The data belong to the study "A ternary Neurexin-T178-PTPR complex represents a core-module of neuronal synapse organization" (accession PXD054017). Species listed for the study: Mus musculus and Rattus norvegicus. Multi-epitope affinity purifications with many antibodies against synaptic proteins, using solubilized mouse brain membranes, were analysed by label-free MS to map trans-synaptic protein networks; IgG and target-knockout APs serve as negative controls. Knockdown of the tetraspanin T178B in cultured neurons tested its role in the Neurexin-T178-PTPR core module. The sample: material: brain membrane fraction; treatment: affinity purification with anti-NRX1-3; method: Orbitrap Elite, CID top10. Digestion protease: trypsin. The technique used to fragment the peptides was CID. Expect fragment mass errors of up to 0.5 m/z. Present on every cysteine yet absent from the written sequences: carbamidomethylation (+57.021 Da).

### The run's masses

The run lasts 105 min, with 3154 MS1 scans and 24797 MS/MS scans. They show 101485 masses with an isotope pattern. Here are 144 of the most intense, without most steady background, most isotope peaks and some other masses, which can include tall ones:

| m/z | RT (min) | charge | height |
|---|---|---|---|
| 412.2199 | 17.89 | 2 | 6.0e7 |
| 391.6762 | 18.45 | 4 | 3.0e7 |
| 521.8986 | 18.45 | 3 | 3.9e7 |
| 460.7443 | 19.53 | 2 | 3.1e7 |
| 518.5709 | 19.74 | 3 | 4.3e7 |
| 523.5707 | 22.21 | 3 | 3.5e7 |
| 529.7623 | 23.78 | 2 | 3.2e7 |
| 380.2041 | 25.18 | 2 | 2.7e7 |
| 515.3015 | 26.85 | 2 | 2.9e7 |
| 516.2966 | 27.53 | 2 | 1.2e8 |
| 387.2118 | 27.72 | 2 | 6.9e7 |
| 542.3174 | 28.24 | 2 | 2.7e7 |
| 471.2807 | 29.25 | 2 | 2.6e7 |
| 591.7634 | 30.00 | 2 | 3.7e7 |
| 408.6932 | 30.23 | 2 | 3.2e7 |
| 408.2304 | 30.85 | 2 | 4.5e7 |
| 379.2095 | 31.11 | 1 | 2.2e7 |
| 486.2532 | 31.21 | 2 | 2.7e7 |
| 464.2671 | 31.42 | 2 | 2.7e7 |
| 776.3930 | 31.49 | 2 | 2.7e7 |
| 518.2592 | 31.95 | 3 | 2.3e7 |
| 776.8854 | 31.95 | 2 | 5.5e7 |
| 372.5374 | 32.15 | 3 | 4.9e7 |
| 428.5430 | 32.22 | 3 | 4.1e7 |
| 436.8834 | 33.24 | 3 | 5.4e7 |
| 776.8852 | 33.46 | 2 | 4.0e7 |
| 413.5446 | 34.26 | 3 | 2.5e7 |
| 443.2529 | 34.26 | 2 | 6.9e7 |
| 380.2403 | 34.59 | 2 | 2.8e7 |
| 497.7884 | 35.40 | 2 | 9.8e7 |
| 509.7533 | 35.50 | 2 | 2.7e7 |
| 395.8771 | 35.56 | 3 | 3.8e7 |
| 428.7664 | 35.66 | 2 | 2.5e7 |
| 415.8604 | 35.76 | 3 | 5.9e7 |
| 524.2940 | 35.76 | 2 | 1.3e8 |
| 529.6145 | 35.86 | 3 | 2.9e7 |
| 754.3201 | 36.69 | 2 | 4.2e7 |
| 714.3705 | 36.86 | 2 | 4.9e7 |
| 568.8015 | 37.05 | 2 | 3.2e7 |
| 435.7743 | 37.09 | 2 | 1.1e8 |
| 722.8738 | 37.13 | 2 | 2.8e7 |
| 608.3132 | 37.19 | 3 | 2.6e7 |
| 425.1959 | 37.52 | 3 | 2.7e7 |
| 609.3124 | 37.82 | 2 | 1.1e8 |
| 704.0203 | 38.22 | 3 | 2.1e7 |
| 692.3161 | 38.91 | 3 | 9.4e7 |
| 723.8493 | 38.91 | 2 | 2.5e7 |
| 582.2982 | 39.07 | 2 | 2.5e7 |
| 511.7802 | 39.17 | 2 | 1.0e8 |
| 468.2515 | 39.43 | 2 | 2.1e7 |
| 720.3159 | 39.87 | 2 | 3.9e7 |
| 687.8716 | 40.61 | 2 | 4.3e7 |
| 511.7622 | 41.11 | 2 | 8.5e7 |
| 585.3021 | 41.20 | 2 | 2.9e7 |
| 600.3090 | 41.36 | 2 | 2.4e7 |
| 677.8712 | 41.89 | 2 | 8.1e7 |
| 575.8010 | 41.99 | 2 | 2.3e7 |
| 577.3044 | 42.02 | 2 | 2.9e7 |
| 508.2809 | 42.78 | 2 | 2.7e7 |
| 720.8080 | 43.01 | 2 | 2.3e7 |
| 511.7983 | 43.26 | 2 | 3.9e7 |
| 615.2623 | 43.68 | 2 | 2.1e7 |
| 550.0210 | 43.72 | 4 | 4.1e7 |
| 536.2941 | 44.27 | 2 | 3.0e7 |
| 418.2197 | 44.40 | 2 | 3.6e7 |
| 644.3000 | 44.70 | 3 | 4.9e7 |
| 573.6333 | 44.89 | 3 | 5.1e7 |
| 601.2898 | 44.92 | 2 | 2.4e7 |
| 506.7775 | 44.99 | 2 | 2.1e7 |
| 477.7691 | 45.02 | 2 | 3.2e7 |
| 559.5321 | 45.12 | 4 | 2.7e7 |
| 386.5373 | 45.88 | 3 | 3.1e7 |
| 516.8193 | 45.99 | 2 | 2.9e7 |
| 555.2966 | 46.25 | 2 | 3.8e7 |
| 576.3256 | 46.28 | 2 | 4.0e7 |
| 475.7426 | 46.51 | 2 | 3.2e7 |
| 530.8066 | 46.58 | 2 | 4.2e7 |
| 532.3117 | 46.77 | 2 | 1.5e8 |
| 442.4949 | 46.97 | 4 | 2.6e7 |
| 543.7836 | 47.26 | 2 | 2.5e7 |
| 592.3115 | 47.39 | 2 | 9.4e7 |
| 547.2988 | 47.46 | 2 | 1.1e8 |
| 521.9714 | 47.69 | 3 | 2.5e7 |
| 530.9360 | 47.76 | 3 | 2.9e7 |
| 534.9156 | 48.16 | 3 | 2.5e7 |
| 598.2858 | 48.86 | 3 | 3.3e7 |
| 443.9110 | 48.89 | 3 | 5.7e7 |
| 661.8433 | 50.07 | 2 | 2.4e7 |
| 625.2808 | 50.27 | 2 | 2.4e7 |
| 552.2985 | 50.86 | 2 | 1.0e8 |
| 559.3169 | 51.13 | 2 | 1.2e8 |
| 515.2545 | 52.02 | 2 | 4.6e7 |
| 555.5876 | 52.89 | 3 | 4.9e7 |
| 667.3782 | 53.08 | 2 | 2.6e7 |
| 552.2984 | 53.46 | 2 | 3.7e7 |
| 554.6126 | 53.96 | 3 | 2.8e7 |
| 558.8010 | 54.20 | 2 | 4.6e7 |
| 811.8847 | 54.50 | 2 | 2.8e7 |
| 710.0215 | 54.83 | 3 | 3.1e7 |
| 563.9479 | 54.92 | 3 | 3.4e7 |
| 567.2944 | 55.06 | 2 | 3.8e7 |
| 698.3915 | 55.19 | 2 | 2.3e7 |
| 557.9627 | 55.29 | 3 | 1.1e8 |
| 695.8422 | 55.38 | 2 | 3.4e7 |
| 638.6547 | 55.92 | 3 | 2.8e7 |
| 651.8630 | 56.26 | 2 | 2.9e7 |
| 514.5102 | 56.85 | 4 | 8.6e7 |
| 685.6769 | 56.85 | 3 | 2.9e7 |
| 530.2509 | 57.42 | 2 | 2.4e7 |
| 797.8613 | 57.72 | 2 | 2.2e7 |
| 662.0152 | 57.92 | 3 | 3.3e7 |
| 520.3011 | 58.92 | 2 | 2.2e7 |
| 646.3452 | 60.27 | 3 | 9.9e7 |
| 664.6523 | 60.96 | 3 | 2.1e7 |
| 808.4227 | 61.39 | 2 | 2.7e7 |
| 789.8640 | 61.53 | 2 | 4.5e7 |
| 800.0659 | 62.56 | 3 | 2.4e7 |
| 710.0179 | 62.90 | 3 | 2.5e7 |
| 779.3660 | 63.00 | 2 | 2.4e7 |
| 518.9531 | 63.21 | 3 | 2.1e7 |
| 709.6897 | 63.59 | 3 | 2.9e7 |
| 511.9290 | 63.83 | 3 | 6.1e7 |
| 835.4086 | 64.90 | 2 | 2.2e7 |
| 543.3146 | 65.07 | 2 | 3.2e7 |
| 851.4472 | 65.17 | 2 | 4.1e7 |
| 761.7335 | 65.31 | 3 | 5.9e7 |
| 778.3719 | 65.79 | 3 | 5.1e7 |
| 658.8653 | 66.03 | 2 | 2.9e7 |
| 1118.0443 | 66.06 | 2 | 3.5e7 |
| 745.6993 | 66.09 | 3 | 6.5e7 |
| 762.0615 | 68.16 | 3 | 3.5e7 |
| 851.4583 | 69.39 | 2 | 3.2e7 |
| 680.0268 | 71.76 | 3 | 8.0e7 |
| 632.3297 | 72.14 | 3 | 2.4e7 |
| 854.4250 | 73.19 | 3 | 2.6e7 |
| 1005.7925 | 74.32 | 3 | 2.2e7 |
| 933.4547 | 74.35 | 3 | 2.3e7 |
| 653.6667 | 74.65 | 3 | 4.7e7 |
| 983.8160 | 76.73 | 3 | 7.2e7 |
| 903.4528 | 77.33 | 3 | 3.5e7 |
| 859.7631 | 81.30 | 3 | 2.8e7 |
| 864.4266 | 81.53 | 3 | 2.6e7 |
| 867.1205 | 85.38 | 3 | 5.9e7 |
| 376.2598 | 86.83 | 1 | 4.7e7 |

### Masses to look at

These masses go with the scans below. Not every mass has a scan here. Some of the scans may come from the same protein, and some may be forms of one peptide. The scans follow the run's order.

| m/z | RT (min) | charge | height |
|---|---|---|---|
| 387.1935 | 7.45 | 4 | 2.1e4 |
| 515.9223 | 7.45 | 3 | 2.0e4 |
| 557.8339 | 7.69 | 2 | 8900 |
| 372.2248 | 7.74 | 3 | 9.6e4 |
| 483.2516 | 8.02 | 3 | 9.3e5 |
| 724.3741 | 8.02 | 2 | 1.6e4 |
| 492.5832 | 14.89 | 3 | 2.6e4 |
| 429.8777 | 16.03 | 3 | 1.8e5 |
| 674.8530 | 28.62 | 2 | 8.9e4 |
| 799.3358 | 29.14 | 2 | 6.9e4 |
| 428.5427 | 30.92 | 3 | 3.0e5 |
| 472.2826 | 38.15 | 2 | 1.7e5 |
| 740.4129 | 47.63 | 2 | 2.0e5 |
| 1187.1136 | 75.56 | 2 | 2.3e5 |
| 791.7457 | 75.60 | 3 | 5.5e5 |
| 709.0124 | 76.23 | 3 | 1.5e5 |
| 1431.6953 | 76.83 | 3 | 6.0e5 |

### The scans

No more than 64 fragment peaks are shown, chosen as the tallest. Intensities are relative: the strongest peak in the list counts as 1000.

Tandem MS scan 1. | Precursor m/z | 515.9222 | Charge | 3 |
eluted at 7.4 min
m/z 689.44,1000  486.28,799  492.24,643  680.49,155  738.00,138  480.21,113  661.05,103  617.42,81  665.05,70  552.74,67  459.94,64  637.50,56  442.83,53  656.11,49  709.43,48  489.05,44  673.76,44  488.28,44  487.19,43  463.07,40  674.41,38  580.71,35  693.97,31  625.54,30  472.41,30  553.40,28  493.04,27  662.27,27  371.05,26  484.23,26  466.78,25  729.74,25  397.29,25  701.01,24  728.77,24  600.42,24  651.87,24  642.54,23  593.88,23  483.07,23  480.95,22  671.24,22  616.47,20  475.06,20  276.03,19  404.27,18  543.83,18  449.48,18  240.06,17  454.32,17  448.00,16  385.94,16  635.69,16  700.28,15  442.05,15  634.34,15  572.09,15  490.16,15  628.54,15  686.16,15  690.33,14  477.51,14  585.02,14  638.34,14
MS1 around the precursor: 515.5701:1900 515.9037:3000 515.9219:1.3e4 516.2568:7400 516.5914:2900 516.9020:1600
Putative peptide: APGSEDRATEQKEK
Match confidence: confident, 99%
Source protein: Microtubule-associated protein 1A (Map1a, Q9QYR6)
What each peak is: y8-H2O++ or y13-H2O+++ = 486.28; y13+++ = 492.24; y10++ = 617.42; y11++ = 661.05; y12-H2O++ = 680.49; y12++ = 689.44; y13++ = 738.00

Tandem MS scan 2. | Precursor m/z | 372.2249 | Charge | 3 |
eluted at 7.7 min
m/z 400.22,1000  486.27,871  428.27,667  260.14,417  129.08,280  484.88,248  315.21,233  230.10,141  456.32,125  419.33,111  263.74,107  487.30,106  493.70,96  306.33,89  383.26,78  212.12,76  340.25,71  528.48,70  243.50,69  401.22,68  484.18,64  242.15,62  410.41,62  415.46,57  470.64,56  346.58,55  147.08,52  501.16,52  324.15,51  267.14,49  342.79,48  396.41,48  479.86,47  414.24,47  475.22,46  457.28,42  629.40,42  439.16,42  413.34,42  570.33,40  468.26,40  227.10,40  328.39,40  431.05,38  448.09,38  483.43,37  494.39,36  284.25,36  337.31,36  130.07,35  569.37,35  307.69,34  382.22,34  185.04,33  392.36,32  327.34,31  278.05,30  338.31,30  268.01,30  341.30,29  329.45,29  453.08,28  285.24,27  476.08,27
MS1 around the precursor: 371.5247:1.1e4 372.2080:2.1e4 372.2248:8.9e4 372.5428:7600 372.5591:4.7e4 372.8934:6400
Putative peptide: RKDTKPELK
Match confidence: confident, 99%
Source protein: Microtubule-associated protein 1A (Map1a, Q9QYR6)
What each peak is: a1 or y1-H2O = 129.08; y1 = 147.08; y2 = 260.14; b5-H2O++ = 306.33; b5++ = 315.21; b3 = 400.22; b3 13C = 401.22; b7-H2O++ = 419.33; b7++ = 428.27; b8++ = 484.88; y4 = 486.27; y4 13C = 487.30; b5 = 629.40

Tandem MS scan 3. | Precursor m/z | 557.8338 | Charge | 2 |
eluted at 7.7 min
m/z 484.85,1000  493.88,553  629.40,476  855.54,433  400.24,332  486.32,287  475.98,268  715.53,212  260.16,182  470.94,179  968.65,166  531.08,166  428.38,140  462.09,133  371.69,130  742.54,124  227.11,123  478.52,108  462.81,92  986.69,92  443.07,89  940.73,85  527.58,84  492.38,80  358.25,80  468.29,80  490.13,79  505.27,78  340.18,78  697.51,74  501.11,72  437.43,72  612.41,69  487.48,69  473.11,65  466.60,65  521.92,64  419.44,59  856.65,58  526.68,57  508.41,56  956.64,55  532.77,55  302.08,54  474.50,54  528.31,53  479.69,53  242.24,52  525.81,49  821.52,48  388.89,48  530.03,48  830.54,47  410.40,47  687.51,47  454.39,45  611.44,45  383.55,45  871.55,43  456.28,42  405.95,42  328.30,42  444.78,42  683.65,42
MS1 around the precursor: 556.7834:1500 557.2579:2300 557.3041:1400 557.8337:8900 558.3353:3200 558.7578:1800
Same neutral mass as scan 2, in a different charge state and at about the same time. Recurring here: scan 2's b3, b5, b7++, b8++, y2 and y4.
Putative peptide: RKDTKPELK
Match confidence: confident, 99%
Source protein: Microtubule-associated protein 1A (Map1a, Q9QYR6)
What each peak is: y2-H2O = 242.24; y2 = 260.16; y6++ = 358.25; b3 = 400.24; b7++ = 428.38; y4-H2O = 468.29; y8-H2O++ = 470.94; b8++ = 484.85; y4 = 486.32; y4 13C = 487.48; b5-H2O = 611.44; b5-NH3 = 612.41; b5 = 629.40; y6-H2O = 697.51; y6 = 715.53; y7 = 830.54; b7 = 855.54; b7 13C = 856.65; b8 = 968.65

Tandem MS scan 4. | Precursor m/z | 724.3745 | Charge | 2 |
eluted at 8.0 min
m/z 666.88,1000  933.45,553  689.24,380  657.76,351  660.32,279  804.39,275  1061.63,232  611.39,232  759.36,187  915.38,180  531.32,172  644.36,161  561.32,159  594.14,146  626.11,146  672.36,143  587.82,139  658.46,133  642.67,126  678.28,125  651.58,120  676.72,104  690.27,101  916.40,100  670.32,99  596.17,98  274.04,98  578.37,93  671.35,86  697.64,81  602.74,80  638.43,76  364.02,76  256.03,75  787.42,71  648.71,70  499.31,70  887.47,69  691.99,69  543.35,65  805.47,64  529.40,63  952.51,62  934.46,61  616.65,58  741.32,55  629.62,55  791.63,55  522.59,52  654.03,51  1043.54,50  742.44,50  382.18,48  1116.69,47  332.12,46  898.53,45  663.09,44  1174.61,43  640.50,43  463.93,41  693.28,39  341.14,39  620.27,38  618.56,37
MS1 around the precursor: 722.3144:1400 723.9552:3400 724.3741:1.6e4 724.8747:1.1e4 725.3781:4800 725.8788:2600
Putative peptide: DGTLKEDKTQGQK
Match confidence: confident, 99%
Source protein: Microtubule-associated protein 1A (Map1a, Q9QYR6)
What each peak is: b3-H2O = 256.03; b3 = 274.04; y3 = 332.12; y9++ = 531.32; y5-H2O = 543.35; y5 = 561.32; y11++ = 638.43; b6 = 644.36; y12-H2O++ = 657.76; y12++ = 666.88; y6-NH3 = 672.36; y6 = 689.24; y6 13C = 690.27; b7-H2O = 741.32; b7 = 759.36; y7-NH3 = 787.42; y7 = 804.39; y7 13C = 805.47; b8 = 887.47; y8-H2O = 915.38; y8 = 933.45; y8 13C = 934.46; y9-H2O = 1043.54; y9 = 1061.63; b10 = 1116.69; y10 = 1174.61

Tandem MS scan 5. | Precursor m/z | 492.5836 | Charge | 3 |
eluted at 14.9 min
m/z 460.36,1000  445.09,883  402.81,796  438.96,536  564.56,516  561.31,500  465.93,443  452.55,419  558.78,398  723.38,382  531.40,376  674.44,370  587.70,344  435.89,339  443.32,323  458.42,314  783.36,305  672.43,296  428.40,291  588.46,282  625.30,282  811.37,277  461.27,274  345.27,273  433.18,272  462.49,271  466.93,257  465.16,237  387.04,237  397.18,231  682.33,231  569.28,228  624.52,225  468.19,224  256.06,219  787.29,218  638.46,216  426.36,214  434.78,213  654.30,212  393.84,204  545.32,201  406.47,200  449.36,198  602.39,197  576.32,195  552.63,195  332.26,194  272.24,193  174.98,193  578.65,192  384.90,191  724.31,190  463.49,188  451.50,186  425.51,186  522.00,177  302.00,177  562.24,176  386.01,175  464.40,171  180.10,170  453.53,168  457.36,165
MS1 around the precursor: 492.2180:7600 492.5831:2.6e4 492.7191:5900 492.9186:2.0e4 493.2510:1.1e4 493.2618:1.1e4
Relative to scan 4, the neutral mass is about 27.99 Da heavier. The peaks in common include scan 4's y3, y5, y9++ and y11++. Moved by the same mass: that scan's b6 to 672.43, b7 to 787.29.
Putative peptide: (+27.99)-DGTLKEDKTQGQK
Match confidence: leaning, 65%
Other candidates: DGT(+27.99)LKEDKTQGQK (doubtful, 10%); none of these (doubtful, 25%)
Source protein: Microtubule-associated protein 1A (Map1a, Q9QYR6), if the peptide is right
What each peak is, assuming the first: y3 = 332.26; y6++ = 345.27; b4-H2O = 397.18; y7++ = 402.81; y12+++ = 445.09; b8++ = 458.42; y4 = 460.36; y4 13C = 461.27; y9++ = 531.40; y5 = 561.31; y5 13C = 562.24; y10++ = 587.70; y11++ = 638.46; b6 = 672.43; b7 = 787.29

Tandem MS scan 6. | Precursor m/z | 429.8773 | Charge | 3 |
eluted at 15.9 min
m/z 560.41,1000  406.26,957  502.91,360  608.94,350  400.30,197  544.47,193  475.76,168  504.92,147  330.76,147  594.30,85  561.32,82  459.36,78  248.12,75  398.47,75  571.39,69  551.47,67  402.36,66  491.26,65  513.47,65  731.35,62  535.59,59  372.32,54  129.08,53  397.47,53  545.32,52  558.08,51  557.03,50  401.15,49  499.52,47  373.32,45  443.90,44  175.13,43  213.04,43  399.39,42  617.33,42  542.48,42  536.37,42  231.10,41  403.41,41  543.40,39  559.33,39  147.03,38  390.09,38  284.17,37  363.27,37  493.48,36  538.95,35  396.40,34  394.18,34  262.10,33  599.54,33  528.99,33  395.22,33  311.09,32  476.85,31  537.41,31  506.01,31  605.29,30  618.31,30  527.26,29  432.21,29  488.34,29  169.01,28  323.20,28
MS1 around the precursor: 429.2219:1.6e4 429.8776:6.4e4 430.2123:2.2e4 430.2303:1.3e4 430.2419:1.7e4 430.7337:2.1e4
Putative peptide: APDSGAEVEREK
Match confidence: confident, 99%
Source protein: Microtubule-associated protein 1A (Map1a, Q9QYR6)
What each peak is: y1 = 147.03; b2 = 169.01; b3 = 284.17; y5++ = 330.76; y11-H2O+++ or a5 = 400.30; y11+++ = 406.26; y3 = 432.21; y9++ = 502.91; y4-NH3 = 544.47; y4-NH3 13C = 545.32; y10++ = 560.41; y11++ = 608.94

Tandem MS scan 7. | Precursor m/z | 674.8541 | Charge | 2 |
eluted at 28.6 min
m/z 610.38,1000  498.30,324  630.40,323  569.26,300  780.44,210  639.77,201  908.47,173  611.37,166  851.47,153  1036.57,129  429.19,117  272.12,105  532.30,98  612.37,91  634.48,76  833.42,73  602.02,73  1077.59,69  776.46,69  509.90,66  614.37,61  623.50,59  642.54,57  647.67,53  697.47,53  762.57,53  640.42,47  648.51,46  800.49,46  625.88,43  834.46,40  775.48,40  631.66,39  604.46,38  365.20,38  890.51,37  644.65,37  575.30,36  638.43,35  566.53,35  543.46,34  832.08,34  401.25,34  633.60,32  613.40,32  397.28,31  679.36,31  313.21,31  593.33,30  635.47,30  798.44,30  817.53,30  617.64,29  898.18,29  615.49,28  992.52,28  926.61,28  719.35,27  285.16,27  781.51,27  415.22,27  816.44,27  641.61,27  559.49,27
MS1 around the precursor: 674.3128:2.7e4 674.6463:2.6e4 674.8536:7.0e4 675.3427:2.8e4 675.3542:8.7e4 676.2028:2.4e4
Putative peptide: no confident match

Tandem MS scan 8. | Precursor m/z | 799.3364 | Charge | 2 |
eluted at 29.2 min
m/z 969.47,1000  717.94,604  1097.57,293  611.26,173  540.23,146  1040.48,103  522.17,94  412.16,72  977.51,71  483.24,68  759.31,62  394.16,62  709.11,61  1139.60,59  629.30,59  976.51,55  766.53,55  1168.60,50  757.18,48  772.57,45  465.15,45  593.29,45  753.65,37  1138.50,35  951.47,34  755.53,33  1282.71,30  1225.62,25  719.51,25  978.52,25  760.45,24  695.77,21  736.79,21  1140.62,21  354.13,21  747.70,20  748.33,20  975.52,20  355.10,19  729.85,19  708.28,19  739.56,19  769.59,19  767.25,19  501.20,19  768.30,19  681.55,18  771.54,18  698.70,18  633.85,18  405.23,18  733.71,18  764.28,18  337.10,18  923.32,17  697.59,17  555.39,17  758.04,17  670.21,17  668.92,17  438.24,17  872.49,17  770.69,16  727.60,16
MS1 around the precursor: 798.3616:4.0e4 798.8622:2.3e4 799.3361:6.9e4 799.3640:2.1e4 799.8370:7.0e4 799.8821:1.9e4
Putative peptide: EGEGGAGAPDSS(+27.99)SFSSK
Match confidence: tentative, 55%
Other candidates: EGEGGAGAPDSSSFSS(+27.99)K (doubtful, 10%); EGEGGAGAPDS(+27.99)SSFSSK (doubtful, 10%); EGEGGAGAPDSSS(+27.99)FSSK (doubtful, 5%); none of these (doubtful, 20%)
Source protein: Microtubule-associated protein 1A (Map1a, Q9QYR6), if the peptide is right
What each peak is, assuming the first: b5-H2O = 412.16; b6-H2O = 483.24; b7-H2O = 540.23; b8-H2O = 611.26; b8 = 629.30; y9-H2O = 951.47; y9 = 969.47; y10 = 1040.48; y11 = 1097.57; y12 = 1168.60; y13 = 1225.62; y14 = 1282.71

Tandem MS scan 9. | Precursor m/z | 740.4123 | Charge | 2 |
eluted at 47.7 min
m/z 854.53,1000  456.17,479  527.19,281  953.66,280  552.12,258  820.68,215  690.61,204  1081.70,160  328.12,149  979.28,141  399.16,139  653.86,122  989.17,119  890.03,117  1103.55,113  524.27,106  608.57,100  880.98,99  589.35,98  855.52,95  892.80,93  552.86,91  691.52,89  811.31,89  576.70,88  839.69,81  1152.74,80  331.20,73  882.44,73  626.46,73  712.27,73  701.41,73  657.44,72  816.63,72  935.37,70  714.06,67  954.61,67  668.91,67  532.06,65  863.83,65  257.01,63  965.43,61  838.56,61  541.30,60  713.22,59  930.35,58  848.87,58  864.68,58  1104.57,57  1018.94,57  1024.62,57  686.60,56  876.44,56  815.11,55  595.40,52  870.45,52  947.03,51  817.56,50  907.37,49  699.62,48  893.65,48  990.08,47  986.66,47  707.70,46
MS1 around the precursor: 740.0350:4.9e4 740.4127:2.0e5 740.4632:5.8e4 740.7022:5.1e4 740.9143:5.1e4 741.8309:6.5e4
Putative peptide: (+27.99)-DLAAGAVPANLKPSK
Match confidence: fairly confident, 90%
Source protein: Microtubule-associated protein 1A (Map1a, Q9QYR6)
What each peak is: b2 = 257.01; b3 = 328.12; y3 = 331.20; b4 = 399.16; b5 = 456.17; b6 = 527.19; y11++ = 541.30; y14++ = 668.91; y8 = 854.53; y8 13C = 855.52; y9 = 953.66; y9 13C = 954.61; y10 = 1024.62; y11 = 1081.70; y12 = 1152.74

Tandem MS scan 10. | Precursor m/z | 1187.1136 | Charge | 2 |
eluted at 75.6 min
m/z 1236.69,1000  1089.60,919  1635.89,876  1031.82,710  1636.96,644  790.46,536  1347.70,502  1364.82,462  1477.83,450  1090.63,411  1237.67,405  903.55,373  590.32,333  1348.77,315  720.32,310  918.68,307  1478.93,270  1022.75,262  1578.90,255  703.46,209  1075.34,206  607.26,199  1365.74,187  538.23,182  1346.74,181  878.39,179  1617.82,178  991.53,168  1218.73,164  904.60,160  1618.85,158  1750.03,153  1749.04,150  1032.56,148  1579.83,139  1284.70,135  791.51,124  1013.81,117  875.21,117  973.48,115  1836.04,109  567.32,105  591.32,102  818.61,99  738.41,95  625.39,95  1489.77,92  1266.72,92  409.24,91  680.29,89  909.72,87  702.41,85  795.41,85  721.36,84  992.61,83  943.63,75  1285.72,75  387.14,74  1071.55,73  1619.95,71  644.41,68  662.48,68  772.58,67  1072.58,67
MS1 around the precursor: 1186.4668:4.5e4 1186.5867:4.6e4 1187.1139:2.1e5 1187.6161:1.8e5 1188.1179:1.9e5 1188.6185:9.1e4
Putative peptide: (-17.03)-QLSPESLGTLQFGELSLGKEEK
Match confidence: confident, 99%
Source protein: Microtubule-associated protein 1A (Map1a, Q9QYR6)
What each peak is: y3-H2O = 387.14; b4 = 409.24; b5 = 538.23; y5 = 590.32; y5 13C = 591.32; b6-H2O = 607.26; b6 = 625.39; y6 = 703.46; b7-H2O = 720.32; b7 = 738.41; y7-H2O = 772.58; y7 = 790.46; y7 13C = 791.51; b8 = 795.41; y15++ = 818.61; y16++ = 875.21; b9-H2O = 878.39; y8 = 903.55; y8 13C = 904.60; y17-H2O++ = 909.72; y17++ = 918.68; b10-H2O = 991.53; y19-H2O++ = 1022.75; y19++ = 1031.82; y9 = 1032.56; y10-H2O = 1071.55; y20++ = 1075.34; y10 = 1089.60; y10 13C = 1090.63; y11-H2O = 1218.73; y11 = 1236.69; y11 13C = 1237.67; b12-H2O = 1266.72; b12 = 1284.70; b12 13C = 1285.72; y12-H2O = 1346.74; y12-NH3 = 1347.70; y12-NH3 13C = 1348.77; y12 = 1364.82; y12 13C = 1365.74; y13 = 1477.83; y13 13C = 1478.93; y14 = 1578.90; y14 13C = 1579.83; y15-H2O = 1617.82; y15 = 1635.89; y15 13C = 1636.96; y16 = 1749.04; y16 13C = 1750.03; y17 = 1836.04

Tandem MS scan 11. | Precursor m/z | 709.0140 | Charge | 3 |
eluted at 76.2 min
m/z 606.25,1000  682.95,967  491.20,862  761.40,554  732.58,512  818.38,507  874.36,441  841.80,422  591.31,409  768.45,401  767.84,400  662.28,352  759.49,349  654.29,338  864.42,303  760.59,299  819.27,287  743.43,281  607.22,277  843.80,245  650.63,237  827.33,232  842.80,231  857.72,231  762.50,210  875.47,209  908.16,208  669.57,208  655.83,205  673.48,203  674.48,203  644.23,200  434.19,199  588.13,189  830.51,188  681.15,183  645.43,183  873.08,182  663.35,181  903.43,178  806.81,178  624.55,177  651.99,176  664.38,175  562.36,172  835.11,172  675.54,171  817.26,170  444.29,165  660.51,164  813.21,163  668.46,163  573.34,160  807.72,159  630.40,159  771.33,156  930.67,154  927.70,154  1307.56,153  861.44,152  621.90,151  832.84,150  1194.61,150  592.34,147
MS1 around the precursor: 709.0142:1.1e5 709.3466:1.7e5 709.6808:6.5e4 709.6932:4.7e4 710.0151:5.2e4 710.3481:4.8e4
Putative peptide: GDSALFAVNGFN(+0.98)ILVDGGSDR
Match confidence: tentative, 50%
Other candidates: GDSALFAVN(+0.98)GFNILVDGGSDR (doubtful, 35%)
Source protein: Microtubule-associated protein 1A (Map1a, Q9QYR6)
What each peak is, assuming the first: y4 = 434.19; b5 = 444.29; y5 = 491.20; b6 = 591.31; b6 13C = 592.34; y6 = 606.25; y6 13C = 607.22; b13++ = 654.29; b7 = 662.28; b7 13C = 663.35; y13++ = 682.95; y14++ = 732.58; b8 = 761.40; b8 13C = 762.50; y15++ = 767.84; y8 = 818.38; y8 13C = 819.27; y16++ = 841.80; b12 = 1194.61; b13 = 1307.56

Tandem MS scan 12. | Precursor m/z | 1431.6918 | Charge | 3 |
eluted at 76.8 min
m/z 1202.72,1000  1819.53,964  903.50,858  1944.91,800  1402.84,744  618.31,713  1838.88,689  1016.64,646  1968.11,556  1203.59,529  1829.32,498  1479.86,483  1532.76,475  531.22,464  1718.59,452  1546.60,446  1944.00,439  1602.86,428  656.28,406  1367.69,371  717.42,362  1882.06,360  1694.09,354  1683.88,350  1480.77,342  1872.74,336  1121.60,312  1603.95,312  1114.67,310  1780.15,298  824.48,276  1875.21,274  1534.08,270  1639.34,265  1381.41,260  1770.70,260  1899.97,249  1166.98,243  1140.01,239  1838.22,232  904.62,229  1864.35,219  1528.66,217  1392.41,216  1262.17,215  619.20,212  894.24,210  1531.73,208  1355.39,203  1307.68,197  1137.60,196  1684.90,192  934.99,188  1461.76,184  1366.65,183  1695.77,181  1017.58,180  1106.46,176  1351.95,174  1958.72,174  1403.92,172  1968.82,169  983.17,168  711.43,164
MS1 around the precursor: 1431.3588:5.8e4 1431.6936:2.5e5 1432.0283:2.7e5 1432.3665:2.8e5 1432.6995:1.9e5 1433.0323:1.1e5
Putative peptide: TQEPAEPQKDELLGFTDQ(+0.98)SFSPEDAESLSVLSVVSPDTAK
Match confidence: tentative, 50%
Other candidates: TQEPAEPQ(+0.98)KDELLGFTDQSFSPEDAESLSVLSVVSPDTAK (doubtful, 25%); none of these (doubtful, 25%)
Source protein: Microtubule-associated protein 1A (Map1a, Q9QYR6), if the peptide is right
What each peak is, assuming the first: y5 = 531.22; y6 = 618.31; y6 13C = 619.20; b6 = 656.28; y7 = 717.42; y9 = 903.50; y9 13C = 904.62; y10 = 1016.64; y10 13C = 1017.58; b10-H2O = 1106.46; y12 = 1202.72; y12 13C = 1203.59; y38+++ = 1355.39; b12 = 1366.65; y14 = 1402.84; y14 13C = 1403.92; b13-H2O = 1461.76; b13 = 1479.86; b13 13C = 1480.77; y15 = 1531.73; b28++ = 1546.60; y16 = 1602.86; y16 13C = 1603.95; b30++ = 1639.34; b15 = 1683.88; b15 13C = 1684.90; b31++ = 1695.77; y33++ = 1770.70; b33-H2O++ = 1780.15; y34++ = 1819.53; b34++ = 1838.88; b35++ = 1882.06; b17 = 1899.97; y19 = 1944.00; y37++ = 1968.11

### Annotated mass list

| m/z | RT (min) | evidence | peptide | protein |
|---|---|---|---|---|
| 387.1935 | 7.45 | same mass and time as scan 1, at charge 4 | APGSEDRATEQKEK | Map1a |
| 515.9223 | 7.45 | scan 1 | APGSEDRATEQKEK | Map1a |
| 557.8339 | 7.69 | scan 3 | RKDTKPELK | Map1a |
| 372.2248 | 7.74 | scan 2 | RKDTKPELK | Map1a |
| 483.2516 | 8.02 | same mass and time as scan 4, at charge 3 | DGTLKEDKTQGQK | Map1a |
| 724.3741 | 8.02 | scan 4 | DGTLKEDKTQGQK | Map1a |
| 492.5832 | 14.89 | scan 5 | (+27.99)-DGTLKEDKTQGQK (uncertain) | Map1a, if the peptide is right |
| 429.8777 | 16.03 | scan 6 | APDSGAEVEREK | Map1a |
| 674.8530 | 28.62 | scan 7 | unlabelled | - |
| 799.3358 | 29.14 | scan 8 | EGEGGAGAPDSS(+27.99)SFSSK (uncertain) | Map1a, if the peptide is right |
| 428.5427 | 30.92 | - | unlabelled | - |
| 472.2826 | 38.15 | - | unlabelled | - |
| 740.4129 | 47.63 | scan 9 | (+27.99)-DLAAGAVPANLKPSK | Map1a |
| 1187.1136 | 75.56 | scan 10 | (-17.03)-QLSPESLGTLQFGELSLGKEEK | Map1a |
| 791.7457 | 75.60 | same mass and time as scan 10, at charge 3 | (-17.03)-QLSPESLGTLQFGELSLGKEEK | Map1a |
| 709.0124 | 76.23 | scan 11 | GDSALFAVNGFN(+0.98)ILVDGGSDR (site uncertain) | Map1a |
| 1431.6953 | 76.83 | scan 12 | TQEPAEPQKDELLGFTDQ(+0.98)SFSPEDAESLSVLSVVSPDTAK (only a guess) | Map1a, if the peptide is right |

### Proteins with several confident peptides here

- Scans 1, 2, 3, 4, 6, 9, 10 and 11: 7 peptides of Microtubule-associated protein 1A (Map1a, Q9QYR6). These scans cover residues 48-68, 298-312, 449-457, 608-619, 1203-1224, 1330-1343 and 1548-1560 of its 2776 residues. Scans 5, 8 and 12 may belong here too.